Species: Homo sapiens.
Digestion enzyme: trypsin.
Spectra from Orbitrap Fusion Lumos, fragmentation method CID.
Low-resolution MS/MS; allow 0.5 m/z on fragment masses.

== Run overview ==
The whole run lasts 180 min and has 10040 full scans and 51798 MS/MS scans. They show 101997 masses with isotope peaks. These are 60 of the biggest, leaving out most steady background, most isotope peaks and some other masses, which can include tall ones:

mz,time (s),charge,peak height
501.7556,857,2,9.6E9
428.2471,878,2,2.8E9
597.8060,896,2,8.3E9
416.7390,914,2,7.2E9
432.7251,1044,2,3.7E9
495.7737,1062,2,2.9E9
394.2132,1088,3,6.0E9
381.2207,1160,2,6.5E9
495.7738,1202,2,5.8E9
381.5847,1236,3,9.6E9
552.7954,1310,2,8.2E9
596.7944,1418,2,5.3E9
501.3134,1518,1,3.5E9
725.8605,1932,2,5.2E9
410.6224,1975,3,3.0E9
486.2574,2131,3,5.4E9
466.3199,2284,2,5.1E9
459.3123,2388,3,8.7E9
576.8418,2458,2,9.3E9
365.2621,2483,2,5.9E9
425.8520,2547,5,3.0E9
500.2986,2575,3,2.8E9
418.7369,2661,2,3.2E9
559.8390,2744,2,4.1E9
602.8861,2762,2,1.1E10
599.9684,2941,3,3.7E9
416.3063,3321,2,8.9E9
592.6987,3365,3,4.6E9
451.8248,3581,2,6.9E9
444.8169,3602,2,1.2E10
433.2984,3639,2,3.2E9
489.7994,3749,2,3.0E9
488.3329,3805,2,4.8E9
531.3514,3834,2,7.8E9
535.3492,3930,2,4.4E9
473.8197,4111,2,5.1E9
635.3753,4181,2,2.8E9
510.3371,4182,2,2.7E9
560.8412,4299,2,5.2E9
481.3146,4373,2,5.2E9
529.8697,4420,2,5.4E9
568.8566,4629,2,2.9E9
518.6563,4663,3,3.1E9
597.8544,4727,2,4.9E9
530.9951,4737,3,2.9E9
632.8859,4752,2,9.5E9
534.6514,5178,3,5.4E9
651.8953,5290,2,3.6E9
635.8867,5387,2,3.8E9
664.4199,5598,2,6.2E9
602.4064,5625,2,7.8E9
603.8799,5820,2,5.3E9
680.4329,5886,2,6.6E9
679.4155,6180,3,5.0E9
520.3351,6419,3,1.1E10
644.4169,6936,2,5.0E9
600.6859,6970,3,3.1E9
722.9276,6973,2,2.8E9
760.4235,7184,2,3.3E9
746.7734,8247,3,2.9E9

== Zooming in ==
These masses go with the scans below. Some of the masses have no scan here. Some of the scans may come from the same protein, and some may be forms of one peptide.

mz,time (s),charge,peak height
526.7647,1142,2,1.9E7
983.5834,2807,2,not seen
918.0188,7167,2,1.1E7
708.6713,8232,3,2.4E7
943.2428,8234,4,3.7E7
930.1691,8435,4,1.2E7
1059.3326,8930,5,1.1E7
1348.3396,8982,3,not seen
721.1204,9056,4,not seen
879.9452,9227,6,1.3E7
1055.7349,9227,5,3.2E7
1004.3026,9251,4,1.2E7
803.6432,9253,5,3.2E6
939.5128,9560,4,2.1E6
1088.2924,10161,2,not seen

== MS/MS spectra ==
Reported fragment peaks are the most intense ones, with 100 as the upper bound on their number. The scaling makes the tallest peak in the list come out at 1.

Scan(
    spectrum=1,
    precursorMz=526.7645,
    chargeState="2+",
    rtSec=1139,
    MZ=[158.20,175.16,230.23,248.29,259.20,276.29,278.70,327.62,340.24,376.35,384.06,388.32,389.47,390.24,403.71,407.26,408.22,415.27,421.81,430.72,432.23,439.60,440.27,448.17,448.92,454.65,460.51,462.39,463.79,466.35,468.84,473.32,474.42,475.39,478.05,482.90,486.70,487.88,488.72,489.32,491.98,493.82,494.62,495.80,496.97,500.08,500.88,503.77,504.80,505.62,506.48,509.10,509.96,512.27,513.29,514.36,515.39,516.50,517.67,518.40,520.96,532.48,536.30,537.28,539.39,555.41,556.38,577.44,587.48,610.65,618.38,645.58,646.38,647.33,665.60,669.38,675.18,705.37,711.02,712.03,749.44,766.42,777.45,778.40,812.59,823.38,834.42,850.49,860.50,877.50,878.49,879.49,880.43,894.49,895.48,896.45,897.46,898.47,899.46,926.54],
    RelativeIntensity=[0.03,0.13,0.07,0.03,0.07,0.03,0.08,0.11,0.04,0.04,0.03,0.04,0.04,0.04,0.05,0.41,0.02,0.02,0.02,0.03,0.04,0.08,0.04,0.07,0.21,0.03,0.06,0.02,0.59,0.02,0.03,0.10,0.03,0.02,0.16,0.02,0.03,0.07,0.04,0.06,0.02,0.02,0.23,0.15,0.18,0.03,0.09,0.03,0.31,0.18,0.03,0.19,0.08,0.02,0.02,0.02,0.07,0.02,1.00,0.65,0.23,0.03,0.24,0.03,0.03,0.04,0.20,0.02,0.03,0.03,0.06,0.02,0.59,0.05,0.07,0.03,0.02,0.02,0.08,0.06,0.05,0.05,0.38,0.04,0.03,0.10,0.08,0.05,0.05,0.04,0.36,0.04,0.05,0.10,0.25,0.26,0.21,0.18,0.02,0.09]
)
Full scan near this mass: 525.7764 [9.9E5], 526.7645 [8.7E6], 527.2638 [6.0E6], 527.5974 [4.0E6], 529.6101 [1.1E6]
Likeliest peptide: (tmt)-GTEEMTR - 99%
From: DnaJ homolog subfamily C member 16 (DNAJC16, Q9Y2G8)
Explained peaks:
175.16	y1 +R
276.29	y2 +T
407.26	y3 +M
536.30	y4 +E
766.42	y6 +TE
388.32	b2 +(tmt)-GT
646.38	b4 +EE
777.45	b5 +M
878.49	b6 +T
390.24	y3-NH3
860.50	b6-H2O
489.32	a3
517.67	precursor-H2O²⁺
408.22	y3 13C
537.28	y4 13C
778.40	b5 13C
879.49	b6 13C

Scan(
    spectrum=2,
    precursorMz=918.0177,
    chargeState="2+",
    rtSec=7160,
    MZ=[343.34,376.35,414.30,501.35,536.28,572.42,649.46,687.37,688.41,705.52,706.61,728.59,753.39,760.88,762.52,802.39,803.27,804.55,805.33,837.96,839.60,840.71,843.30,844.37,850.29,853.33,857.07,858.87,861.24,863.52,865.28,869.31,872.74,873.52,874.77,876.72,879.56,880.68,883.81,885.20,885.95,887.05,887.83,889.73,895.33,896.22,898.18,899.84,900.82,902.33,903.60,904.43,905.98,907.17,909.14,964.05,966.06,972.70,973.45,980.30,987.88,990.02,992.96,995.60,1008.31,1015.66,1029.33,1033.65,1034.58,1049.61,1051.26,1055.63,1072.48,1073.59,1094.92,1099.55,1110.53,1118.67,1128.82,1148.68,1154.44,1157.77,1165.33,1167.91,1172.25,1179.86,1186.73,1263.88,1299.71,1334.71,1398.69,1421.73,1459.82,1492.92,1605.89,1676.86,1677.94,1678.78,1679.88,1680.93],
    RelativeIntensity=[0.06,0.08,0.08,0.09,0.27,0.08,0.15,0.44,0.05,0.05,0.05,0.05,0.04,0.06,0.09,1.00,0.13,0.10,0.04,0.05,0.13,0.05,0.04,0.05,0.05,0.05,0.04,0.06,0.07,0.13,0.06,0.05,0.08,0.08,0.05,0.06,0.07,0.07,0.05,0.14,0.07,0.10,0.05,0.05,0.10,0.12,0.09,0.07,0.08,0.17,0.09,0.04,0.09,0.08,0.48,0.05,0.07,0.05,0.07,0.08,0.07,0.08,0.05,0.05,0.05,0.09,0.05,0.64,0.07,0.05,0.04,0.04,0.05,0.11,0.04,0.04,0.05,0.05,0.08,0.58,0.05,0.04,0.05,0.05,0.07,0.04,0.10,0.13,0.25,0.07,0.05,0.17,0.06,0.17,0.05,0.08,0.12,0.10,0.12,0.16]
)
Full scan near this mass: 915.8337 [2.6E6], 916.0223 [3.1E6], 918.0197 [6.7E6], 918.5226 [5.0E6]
Likeliest peptide: (tmt)-LASADDIGTLIC(cam)K(tmt) - 99%
From: Nucleosome-remodeling factor subunit BPTF (BPTF, Q12830)
Explained peaks:
376.35	y1 +K(tmt)
536.28	y2 +C(cam)
649.46	y3 +I
762.52	y4 +L
863.52	y5 +T
1033.65	y7 +IG
1148.68	y8 +D
1263.88	y9 +D
1334.71	y10 +A
1421.73	y11 +S
1492.92	y12 +A
343.34	b1 +(tmt)-L
414.30	b2 +A
501.35	b3 +S
572.42	b4 +A
687.37	b5 +D
802.39	b6 +D
1073.59	b9 +IGT
1186.73	b10 +L
1299.71	b11 +I
1459.82	b12 +C(cam)
903.60	y6-NH3
1015.66	y7-H2O
1055.63	b9-H2O
909.14	precursor-H2O²⁺
688.41	b5 13C
803.27	b6 13C
904.43	y6-NH3 13C
1034.58	y7 13C

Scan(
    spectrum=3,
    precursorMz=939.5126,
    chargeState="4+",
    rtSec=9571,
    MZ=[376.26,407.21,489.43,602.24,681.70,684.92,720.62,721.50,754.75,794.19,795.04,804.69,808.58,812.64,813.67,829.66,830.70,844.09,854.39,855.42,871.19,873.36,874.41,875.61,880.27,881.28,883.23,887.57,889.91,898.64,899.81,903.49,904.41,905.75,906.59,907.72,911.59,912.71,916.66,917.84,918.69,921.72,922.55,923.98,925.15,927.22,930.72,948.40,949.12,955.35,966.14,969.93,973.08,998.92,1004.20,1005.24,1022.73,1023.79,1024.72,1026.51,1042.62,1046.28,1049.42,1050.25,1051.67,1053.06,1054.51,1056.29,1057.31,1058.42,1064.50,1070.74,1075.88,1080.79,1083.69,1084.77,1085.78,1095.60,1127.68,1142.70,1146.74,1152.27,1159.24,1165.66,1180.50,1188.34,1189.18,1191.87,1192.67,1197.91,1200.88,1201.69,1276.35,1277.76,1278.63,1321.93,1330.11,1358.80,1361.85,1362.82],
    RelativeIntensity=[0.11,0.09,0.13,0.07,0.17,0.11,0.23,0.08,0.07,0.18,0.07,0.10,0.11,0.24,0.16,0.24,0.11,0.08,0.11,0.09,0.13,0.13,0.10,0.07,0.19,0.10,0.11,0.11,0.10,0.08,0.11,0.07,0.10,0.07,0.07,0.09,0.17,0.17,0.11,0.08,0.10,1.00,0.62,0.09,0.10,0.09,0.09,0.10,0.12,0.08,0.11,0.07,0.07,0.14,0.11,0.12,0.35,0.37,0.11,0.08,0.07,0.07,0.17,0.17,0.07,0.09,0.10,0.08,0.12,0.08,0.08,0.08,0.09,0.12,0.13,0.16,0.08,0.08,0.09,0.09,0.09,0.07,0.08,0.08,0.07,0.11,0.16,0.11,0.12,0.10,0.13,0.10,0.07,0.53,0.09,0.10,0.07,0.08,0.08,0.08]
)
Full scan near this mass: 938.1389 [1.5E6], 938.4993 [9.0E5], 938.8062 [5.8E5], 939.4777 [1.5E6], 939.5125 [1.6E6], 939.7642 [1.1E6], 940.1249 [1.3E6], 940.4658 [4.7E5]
Likeliest peptide: (tmt)-EQYESFEIIAFATTPDGYTPELPLPLIIK(tmt) selected as M+1 - 90%
From: Desmocollin-2 (DSC2, Q02487)
Explained peaks:
376.26	y1 +K(tmt)
489.43	y2 +I
812.64	y5 +PLI
1022.73	y7 +PL
1361.85	y10 +PEL
681.70	y10²⁺
899.81	y14²⁺
948.40	y15²⁺ +P
998.92	y16²⁺ +T
1049.42	y17²⁺ +T
1084.77	y18²⁺ +A
1142.70	b7
930.72	b14²⁺
1146.74	b18²⁺
907.72	y6-H2O
921.72	b14-H2O²⁺
1056.29	b17-H2O²⁺
813.67	y5 13C
1362.82	y10 13C

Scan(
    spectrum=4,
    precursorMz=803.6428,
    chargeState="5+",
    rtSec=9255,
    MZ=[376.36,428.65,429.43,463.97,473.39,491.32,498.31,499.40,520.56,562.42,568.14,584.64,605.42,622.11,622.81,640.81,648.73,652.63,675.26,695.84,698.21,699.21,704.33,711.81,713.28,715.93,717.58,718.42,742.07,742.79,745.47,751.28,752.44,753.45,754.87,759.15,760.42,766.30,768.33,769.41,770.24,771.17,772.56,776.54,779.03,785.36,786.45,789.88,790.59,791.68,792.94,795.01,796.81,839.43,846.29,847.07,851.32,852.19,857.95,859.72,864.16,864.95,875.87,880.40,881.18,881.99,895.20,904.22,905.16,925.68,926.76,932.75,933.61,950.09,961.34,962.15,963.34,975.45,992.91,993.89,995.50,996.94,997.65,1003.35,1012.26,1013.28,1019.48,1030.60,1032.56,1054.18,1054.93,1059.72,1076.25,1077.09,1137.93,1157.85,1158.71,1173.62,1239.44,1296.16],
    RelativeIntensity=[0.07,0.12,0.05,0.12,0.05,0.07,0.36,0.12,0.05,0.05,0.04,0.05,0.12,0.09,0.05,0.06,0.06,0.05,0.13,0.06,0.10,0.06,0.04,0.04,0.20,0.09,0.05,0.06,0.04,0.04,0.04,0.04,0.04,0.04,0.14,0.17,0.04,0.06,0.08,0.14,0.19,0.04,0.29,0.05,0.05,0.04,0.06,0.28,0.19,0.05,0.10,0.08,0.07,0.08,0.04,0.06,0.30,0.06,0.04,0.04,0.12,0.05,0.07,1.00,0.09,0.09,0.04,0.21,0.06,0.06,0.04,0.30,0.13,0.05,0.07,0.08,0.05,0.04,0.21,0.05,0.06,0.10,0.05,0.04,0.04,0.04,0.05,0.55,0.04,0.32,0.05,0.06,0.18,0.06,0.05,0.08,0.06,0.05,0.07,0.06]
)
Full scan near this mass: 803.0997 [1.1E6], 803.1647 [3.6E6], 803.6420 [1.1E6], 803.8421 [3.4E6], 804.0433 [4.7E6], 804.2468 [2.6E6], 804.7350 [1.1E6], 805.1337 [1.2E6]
Likeliest peptide: (tmt)-SEDPLFVLEHSLPIDTQYYLEQQLAK(tmt)PLLR - 99%
From: DNA polymerase delta catalytic subunit (POLD1, P28340)
Explained peaks:
498.31	y4
428.65	y5²⁺ +K(tmt)
463.97	y6²⁺ +A
713.28	y10²⁺
769.41	y11²⁺ +L
851.32	y12²⁺ +Y
932.75	y13²⁺ +Y
904.22	b14²⁺
1076.25	b17²⁺ +DTQ
1157.85	b18²⁺ +Y
499.40	y4 13C

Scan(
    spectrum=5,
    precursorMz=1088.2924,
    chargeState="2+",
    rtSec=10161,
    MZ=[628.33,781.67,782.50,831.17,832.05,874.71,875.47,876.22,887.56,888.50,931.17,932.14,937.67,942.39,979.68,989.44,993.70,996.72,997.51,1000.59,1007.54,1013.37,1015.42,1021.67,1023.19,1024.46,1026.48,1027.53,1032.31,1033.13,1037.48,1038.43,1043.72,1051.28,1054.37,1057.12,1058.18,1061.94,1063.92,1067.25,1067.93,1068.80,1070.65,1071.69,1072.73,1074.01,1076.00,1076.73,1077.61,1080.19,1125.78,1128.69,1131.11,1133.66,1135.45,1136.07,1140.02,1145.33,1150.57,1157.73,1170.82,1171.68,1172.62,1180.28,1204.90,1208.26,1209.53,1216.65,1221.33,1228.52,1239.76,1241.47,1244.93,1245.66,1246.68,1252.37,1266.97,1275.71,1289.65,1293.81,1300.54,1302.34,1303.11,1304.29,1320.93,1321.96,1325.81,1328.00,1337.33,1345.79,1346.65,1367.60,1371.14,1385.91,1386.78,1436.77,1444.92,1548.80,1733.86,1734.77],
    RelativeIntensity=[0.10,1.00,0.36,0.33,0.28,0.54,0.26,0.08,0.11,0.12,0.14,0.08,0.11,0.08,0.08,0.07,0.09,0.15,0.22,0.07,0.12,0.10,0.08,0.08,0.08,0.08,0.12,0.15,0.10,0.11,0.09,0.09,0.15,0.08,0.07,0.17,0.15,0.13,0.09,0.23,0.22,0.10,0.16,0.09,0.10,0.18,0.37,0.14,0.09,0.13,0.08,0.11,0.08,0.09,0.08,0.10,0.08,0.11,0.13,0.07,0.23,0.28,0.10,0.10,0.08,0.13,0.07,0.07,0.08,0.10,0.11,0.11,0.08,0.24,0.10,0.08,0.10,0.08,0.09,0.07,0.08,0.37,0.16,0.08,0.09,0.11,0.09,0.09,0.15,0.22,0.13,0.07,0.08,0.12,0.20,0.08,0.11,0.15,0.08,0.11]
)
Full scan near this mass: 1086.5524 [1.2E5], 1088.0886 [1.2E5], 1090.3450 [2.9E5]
Likeliest peptide: none found

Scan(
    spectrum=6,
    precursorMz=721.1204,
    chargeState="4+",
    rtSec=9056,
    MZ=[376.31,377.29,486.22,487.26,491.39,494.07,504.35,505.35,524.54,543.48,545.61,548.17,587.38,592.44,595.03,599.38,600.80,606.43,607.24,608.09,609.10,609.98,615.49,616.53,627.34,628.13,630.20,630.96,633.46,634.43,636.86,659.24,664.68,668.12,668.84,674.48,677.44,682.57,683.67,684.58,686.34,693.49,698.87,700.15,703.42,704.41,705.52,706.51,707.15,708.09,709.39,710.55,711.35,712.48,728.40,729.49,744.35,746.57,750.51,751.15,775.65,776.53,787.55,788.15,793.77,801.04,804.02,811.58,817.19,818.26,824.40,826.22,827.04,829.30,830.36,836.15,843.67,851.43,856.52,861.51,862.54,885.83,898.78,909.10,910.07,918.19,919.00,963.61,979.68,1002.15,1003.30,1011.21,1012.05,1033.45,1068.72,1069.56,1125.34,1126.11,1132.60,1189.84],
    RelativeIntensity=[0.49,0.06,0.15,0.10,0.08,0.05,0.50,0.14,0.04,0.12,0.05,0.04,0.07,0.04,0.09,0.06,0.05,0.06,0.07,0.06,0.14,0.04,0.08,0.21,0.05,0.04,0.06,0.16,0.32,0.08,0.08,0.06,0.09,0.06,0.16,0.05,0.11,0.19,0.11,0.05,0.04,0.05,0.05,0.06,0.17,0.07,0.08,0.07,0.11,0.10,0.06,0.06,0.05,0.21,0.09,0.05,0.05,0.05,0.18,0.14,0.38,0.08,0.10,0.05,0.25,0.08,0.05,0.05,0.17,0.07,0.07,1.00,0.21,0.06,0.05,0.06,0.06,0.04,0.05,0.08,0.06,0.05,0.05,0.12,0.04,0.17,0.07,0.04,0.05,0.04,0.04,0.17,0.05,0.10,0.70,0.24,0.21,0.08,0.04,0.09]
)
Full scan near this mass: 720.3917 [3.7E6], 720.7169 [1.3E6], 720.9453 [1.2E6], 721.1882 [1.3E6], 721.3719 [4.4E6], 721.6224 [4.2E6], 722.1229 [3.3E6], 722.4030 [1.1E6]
Likeliest peptide: (tmt)-FIDHLMVMFGETPSWDLEQK(tmt) - 99%
From: Tetratricopeptide repeat protein 4 (TTC4, O95801)
Explained peaks:
376.31	y1 +K(tmt)
504.35	y2 +Q
633.46	y3 +E
746.57	y4 +L
861.51	y5 +D
543.48	b7²⁺
609.10	b8²⁺ +M
682.57	b9²⁺ +F
775.65	b11²⁺ +GE
826.22	b12²⁺ +T
918.19	b14²⁺ +PS
1011.21	b15²⁺ +W
1068.72	b16²⁺ +D
1125.34	b17²⁺ +L
1189.84	b18²⁺ +E
615.49	y3-H2O
728.40	y4-H2O
587.38	b3-H2O
817.19	b12-H2O²⁺
909.10	b14-H2O²⁺
616.53	y8²⁺ or y3-NH3
505.35	y2 13C
634.43	y3 13C

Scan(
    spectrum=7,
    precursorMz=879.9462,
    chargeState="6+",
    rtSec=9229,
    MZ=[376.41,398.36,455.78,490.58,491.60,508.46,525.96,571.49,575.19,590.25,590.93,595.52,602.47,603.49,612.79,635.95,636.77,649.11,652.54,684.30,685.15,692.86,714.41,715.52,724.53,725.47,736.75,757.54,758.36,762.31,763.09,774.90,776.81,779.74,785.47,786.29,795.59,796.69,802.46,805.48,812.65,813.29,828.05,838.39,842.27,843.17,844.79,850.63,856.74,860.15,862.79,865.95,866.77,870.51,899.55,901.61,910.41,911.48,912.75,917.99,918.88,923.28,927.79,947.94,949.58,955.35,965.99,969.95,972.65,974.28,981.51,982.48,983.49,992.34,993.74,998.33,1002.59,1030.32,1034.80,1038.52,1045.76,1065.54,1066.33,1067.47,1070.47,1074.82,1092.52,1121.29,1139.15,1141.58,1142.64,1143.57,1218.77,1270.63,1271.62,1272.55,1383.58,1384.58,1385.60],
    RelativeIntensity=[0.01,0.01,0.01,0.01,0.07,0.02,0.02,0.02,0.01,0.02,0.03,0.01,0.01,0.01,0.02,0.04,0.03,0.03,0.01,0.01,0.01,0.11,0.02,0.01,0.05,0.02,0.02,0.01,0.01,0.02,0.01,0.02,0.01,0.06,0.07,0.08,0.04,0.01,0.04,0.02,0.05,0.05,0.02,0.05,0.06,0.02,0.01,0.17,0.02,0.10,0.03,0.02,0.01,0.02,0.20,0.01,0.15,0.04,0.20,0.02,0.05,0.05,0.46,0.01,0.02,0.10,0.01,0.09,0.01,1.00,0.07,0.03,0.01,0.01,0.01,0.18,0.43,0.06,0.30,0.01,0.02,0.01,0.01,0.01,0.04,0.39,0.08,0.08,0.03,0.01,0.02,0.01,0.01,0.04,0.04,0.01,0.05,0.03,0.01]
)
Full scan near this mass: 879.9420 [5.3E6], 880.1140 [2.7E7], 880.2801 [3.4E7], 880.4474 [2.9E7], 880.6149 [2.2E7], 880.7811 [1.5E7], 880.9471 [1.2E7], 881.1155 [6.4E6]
Likeliest peptide: (tmt)-MFSEADAC(cam)ELWIDEK(tmt)EQWLNNMQIPEK(tmt)LEDLEVIQHR - 90%
From: Spectrin beta chain, non-erythrocytic 1 (SPTBN1, Q01082)
Explained peaks:
917.99	y13²⁺
998.33	y22³⁺
724.53	b4
795.59	b5 +A
910.41	b6 +D
981.51	b7 +A
1270.63	b9 +C(cam)E
1383.58	b10 +L
899.55	b13²⁺ +WID
725.47	b4 13C
796.69	b5 13C
911.48	b6 13C
982.48	b7 13C
1384.58	b10 13C

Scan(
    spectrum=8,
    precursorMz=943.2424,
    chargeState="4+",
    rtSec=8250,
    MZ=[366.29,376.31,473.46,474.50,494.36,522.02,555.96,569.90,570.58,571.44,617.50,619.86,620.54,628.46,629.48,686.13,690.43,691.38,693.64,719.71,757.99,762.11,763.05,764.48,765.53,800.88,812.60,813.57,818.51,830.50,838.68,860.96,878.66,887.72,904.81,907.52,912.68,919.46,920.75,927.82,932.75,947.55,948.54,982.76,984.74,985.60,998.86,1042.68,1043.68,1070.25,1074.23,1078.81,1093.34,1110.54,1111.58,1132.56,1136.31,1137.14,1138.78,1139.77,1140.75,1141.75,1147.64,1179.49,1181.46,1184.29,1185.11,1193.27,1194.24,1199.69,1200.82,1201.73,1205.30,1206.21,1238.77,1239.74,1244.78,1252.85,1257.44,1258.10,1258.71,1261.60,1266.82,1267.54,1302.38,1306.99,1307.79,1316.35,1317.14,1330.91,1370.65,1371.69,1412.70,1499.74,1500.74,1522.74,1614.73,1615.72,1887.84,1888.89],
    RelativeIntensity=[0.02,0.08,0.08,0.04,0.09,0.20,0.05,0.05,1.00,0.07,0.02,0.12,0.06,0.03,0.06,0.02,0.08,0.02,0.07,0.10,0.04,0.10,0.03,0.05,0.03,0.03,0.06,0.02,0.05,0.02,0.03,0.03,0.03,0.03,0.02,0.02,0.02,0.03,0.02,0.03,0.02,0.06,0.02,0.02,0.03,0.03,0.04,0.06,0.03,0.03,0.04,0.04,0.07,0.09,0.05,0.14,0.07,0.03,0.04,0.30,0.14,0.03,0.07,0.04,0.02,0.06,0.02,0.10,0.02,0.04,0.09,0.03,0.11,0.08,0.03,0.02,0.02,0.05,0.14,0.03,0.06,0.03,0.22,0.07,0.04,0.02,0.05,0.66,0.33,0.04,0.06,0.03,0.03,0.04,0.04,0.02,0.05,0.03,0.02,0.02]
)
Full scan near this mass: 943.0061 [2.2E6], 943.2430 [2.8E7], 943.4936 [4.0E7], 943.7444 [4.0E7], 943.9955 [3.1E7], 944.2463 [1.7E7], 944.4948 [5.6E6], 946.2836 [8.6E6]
Likeliest peptide: (tmt)-TYPVQEYFLEDC(cam)IQMTHFVPPPK(tmt)DK(tmt) - 99%
From: ATP-dependent RNA helicase A (DHX9, Q08211)
Explained peaks:
376.31	y1 +K(tmt)
1042.68	y5
522.02	y5²⁺
1139.77	y6 +P
570.58	y6²⁺
1238.77	y7 +V
619.86	y7²⁺
762.11	y9²⁺ +HF
812.60	y10²⁺ +T
1078.81	y14²⁺
719.71	y14³⁺
1136.31	y15²⁺ +D
1200.82	y16²⁺ +E
1257.44	y17²⁺ +L
1330.91	y18²⁺ +F
494.36	b2 +(tmt)-TY
690.43	b4 +PV
818.51	b5 +Q
947.55	b6 +E
1110.54	b7 +Y
1499.74	b10 +FLE
1614.73	b11 +D
1887.84	b13 +C(cam)I
1074.23	b15²⁺ +QM
1193.27	b17²⁺ +TH
1266.82	b18²⁺ +F
1316.35	b19²⁺ +V
1132.56	b24³⁺
691.38	b4 13C
948.54	b6 13C
1043.68	y5 13C
1111.58	b7 13C
1140.75	y6 13C
1500.74	b10 13C
1615.72	b11 13C
1888.89	b13 13C

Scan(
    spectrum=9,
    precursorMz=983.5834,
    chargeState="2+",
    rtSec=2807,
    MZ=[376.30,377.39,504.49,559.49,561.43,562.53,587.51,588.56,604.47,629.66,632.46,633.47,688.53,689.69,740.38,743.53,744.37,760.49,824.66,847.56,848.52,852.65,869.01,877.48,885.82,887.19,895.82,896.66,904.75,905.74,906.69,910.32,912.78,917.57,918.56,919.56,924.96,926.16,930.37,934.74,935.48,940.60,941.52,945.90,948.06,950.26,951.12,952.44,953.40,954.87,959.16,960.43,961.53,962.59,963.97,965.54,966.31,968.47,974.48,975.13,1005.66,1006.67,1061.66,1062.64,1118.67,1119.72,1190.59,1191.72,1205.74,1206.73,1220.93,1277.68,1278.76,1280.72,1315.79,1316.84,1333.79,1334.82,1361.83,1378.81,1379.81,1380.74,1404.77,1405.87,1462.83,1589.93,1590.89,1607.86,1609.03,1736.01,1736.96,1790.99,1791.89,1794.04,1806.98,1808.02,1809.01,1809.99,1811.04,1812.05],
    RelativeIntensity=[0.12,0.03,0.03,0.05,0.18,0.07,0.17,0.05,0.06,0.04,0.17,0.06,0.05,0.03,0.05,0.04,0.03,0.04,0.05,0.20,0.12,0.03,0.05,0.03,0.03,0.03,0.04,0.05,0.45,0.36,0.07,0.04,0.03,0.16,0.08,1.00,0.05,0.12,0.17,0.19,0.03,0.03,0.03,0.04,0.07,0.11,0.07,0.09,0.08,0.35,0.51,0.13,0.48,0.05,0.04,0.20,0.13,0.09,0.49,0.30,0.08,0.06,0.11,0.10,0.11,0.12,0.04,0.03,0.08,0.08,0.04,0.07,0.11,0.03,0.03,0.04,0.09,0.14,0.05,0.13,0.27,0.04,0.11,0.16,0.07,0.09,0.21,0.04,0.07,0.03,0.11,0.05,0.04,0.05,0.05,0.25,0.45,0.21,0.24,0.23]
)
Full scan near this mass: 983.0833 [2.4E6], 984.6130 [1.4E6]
Likeliest peptide: (tmt)-K(tmt)TSETLSQAGQK(tmt) selected as M+1 - 99%
From: Isoform 2 of Tumor protein D52 (TPD52, P55327-2) (or a close relative)
Explained peaks:
376.30	y1 +K(tmt)
504.49	y2 +Q
561.43	y3 +G
632.46	y4 +A
760.49	y5 +Q
847.56	y6 +S
1061.66	y8 +TL
1277.68	y10 +SE
1378.81	y11 +T
587.51	b1 +(tmt)-K(tmt)
688.53	b2 +T
904.75	b4 +SE
1005.66	b5 +T
1118.67	b6 +L
1205.74	b7 +S
1333.79	b8 +Q
1404.77	b9 +A
1589.93	b11 +GQ
743.53	y5-NH3
1361.83	y11-NH3
1315.79	b8-H2O
1316.84	b8-NH3
559.49	a1
974.48	precursor-H2O²⁺
377.39	y1 13C
562.53	y3 13C
588.56	b1 13C
633.47	y4 13C
848.52	y6 13C
1006.67	b5 13C

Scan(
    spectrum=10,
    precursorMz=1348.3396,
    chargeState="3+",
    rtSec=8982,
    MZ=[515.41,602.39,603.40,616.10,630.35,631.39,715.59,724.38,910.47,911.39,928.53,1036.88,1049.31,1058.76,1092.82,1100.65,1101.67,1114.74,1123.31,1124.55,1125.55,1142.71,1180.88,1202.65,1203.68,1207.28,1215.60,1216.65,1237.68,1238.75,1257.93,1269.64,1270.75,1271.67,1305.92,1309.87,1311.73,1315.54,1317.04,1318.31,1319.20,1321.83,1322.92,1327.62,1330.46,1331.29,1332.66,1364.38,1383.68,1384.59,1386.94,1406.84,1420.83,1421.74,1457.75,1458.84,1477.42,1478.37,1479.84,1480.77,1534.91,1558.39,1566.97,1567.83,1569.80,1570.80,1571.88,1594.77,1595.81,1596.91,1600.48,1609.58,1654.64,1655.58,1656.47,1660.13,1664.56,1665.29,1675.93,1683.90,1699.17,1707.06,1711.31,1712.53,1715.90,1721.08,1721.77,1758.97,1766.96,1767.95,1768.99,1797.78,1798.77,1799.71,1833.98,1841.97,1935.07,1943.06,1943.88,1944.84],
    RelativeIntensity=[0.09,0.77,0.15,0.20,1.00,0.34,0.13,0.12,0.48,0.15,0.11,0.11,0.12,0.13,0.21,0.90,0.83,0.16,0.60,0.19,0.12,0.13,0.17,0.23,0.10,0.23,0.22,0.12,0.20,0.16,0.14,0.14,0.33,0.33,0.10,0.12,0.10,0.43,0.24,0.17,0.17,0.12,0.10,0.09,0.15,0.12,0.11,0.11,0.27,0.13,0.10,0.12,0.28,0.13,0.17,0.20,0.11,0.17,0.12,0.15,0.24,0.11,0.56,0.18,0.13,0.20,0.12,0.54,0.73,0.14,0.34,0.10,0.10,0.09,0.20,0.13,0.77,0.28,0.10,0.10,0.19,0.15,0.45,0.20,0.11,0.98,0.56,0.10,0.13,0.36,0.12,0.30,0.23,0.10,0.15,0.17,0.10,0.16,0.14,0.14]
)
Likeliest peptide: (tmt)-MFSEADAC(cam)ELWIDEK(tmt)EQWLNNMQIPEK(tmt) selected as M+1 - 98%
From: Spectrin beta chain, non-erythrocytic 1 (SPTBN1, Q01082)
Explained peaks:
602.39	y3 +PEK(tmt)
715.59	y4 +I
1202.65	y8
1758.97	y12
1058.76	y13²⁺ +K(tmt)
1123.31	y14²⁺ +E
1180.88	y15²⁺ +D
1330.46	y17²⁺ +WI
1386.94	y18²⁺ +L
1566.97	y21²⁺ +AC(cam)E
1660.13	y23²⁺ +AD
1767.95	y25²⁺ +SE
724.38	b4
910.47	b6 +AD
1383.68	b10
1569.80	b11 +W
1797.78	b13 +ID
1142.71	b15²⁺ +EK(tmt)
1207.28	b16²⁺ +E
1364.38	b18²⁺ +QW
1420.83	b19²⁺ +L
1534.91	b21²⁺ +NN
1600.48	b22²⁺ +M
1664.56	b23²⁺ +Q
1721.08	b24²⁺ +I
1833.98	b26²⁺ +PE
603.40	y3 13C
911.39	b6 13C
1203.68	y8 13C
1384.59	b10 13C
1798.77	b13 13C

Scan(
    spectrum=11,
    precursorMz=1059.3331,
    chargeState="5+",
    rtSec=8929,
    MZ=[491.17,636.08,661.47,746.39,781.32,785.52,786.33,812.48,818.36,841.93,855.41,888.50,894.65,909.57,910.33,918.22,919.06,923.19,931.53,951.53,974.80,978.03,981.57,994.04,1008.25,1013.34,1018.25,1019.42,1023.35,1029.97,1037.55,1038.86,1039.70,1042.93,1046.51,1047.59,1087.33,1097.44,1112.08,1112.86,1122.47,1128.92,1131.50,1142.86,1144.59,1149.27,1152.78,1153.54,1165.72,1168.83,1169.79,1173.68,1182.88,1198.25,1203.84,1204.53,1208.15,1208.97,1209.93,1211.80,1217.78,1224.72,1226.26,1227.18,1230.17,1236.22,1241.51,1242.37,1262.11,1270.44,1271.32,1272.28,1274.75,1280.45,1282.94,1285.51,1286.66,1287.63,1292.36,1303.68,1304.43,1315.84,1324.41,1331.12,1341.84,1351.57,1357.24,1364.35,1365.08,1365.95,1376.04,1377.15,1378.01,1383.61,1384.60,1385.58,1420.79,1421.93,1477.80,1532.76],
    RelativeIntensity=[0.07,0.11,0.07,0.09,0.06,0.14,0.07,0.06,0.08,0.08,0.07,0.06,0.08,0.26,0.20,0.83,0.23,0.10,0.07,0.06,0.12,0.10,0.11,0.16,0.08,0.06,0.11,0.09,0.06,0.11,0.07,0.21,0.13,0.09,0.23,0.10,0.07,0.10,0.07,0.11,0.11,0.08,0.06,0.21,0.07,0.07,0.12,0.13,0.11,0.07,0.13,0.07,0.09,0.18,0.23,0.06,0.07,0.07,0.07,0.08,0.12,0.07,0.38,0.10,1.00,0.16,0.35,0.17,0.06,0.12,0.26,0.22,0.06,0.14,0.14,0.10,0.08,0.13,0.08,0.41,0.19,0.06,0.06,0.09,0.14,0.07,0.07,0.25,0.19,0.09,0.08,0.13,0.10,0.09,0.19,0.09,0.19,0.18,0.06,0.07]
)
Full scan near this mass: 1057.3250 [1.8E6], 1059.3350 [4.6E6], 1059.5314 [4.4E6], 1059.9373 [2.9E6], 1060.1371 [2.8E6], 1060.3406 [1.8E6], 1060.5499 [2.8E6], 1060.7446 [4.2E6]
Likeliest peptide: (tmt)-MFSEADAC(cam)ELWIDEK(tmt)EQWLNNM(ox)QIPEK(tmt)LEDLEVIQHR selected as M+2 - 80%; (tmt)-MFSEADAC(cam)ELWIDEK(tmt)EQWLNN(deam)M(ox)QIPEK(tmt)LEDLEVIQHR selected as M+1 - 10%; (tmt)-MFSEADAC(cam)ELWIDEK(tmt)EQWLN(deam)NM(ox)QIPEK(tmt)LEDLEVIQHR selected as M+1 - 5%
From: Spectrin beta chain, non-erythrocytic 1 (SPTBN1, Q01082)
Explained peaks (top candidate):
781.32	y6
894.65	y7 +L
918.22	y13²⁺
974.80	y14²⁺ +I
1112.08	y16²⁺ +M(ox)Q
1226.26	y18²⁺ +NN
1282.94	y19²⁺ +L
1376.04	y20²⁺ +W
1122.47	y23³⁺ +K(tmt)EQ
1203.84	y25³⁺ +DE
1241.51	y26³⁺ +I
1303.68	y27³⁺ +W
981.57	b7
1270.44	b9 +C(cam)E
1383.61	b10 +L
1142.86	b15²⁺
1271.32	b17²⁺ +EQ
1364.35	b18²⁺ +W
1420.79	b19²⁺ +L
1477.80	b20²⁺ +N

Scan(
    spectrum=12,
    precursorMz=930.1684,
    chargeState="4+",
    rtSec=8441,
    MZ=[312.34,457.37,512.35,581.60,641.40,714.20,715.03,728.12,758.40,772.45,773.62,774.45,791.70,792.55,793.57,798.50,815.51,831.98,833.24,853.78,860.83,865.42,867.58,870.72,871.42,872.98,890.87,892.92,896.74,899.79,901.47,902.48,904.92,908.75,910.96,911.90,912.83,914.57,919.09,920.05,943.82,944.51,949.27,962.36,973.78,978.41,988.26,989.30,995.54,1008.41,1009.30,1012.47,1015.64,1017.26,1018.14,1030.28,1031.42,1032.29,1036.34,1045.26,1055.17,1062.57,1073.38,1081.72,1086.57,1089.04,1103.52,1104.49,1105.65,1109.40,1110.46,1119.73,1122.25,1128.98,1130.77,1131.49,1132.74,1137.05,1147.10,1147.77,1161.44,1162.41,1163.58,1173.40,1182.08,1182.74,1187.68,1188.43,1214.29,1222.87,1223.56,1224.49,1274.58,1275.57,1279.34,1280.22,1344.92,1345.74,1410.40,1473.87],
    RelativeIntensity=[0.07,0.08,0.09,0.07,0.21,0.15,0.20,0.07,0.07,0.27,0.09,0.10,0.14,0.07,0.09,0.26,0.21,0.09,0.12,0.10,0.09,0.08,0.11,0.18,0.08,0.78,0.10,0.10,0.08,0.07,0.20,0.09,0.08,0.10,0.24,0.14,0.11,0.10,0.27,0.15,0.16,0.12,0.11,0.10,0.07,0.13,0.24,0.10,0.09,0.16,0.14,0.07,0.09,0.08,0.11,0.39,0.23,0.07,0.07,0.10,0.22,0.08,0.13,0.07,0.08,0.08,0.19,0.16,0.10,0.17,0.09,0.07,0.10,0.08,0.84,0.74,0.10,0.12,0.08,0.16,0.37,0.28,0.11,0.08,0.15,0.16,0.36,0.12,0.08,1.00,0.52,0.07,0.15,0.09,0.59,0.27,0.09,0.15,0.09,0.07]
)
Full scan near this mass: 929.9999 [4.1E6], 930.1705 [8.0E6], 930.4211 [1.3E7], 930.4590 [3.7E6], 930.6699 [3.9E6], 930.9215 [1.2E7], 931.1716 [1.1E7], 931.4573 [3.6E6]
Likeliest peptide: (tmt)-GGLWDDDDAPRPSQFEEDLALMEEMEAEHR - 99%
From: DNA polymerase delta catalytic subunit (POLD1, P28340)
Explained peaks:
312.34	y2 +HR
512.35	y4 +AE
641.40	y5 +E
772.45	y6 +M
901.47	y7 +E
1030.28	y8 +E
1161.44	y9 +M
1274.58	y10 +L
1345.74	y11 +A
910.96	y23³⁺
457.37	b3 +(tmt)-GGL
758.40	b5 +WD
988.26	b7 +DD
1103.52	b8 +D
1008.41	b16²⁺
1073.38	b17²⁺ +E
1130.77	b18²⁺ +D
1222.87	b20²⁺ +LA
1279.34	b21²⁺ +L
1344.92	b22²⁺ +M
1473.87	b24²⁺ +EE
1012.47	y8-H2O
773.62	y6 13C
902.48	y7 13C
989.30	b7 13C
1031.42	y8 13C
1104.49	b8 13C
1162.41	y9 13C
1275.57	y10 13C

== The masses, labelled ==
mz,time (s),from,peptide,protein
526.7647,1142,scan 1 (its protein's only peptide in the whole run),(tmt)-GTEEMTR,DNAJC16 (rests on one peptide)
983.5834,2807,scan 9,(tmt)-K(tmt)TSETLSQAGQK(tmt) selected as M+1,TPD52 (or a close relative)
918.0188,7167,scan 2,(tmt)-LASADDIGTLIC(cam)K(tmt),BPTF
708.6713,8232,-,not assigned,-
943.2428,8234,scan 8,(tmt)-TYPVQEYFLEDC(cam)IQMTHFVPPPK(tmt)DK(tmt),DHX9
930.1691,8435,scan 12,(tmt)-GGLWDDDDAPRPSQFEEDLALMEEMEAEHR,POLD1
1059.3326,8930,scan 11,(tmt)-MFSEADAC(cam)ELWIDEK(tmt)EQWLNNM(ox)QIPEK(tmt)LEDLEVIQHR selected as M+2 (uncertain),SPTBN1
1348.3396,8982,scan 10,(tmt)-MFSEADAC(cam)ELWIDEK(tmt)EQWLNNMQIPEK(tmt) selected as M+1,SPTBN1
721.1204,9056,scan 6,(tmt)-FIDHLMVMFGETPSWDLEQK(tmt),TTC4
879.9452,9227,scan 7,(tmt)-MFSEADAC(cam)ELWIDEK(tmt)EQWLNNMQIPEK(tmt)LEDLEVIQHR,SPTBN1
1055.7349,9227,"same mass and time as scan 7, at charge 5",(tmt)-MFSEADAC(cam)ELWIDEK(tmt)EQWLNNMQIPEK(tmt)LEDLEVIQHR,SPTBN1
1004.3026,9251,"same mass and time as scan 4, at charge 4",(tmt)-SEDPLFVLEHSLPIDTQYYLEQQLAK(tmt)PLLR,POLD1
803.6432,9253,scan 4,(tmt)-SEDPLFVLEHSLPIDTQYYLEQQLAK(tmt)PLLR,POLD1
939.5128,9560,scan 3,(tmt)-EQYESFEIIAFATTPDGYTPELPLPLIIK(tmt) selected as M+1,DSC2
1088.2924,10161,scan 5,not assigned,-

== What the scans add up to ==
- Scans 4 and 12: 2 peptides of DNA polymerase delta catalytic subunit (POLD1, P28340). These scans cover residues 20-49 and 939-968 of its 1107 residues.
- Scans 7, 10 and 11: 2 peptides of Spectrin beta chain, non-erythrocytic 1 (SPTBN1, Q01082). These scans cover residues 854-890 of its 2364 residues.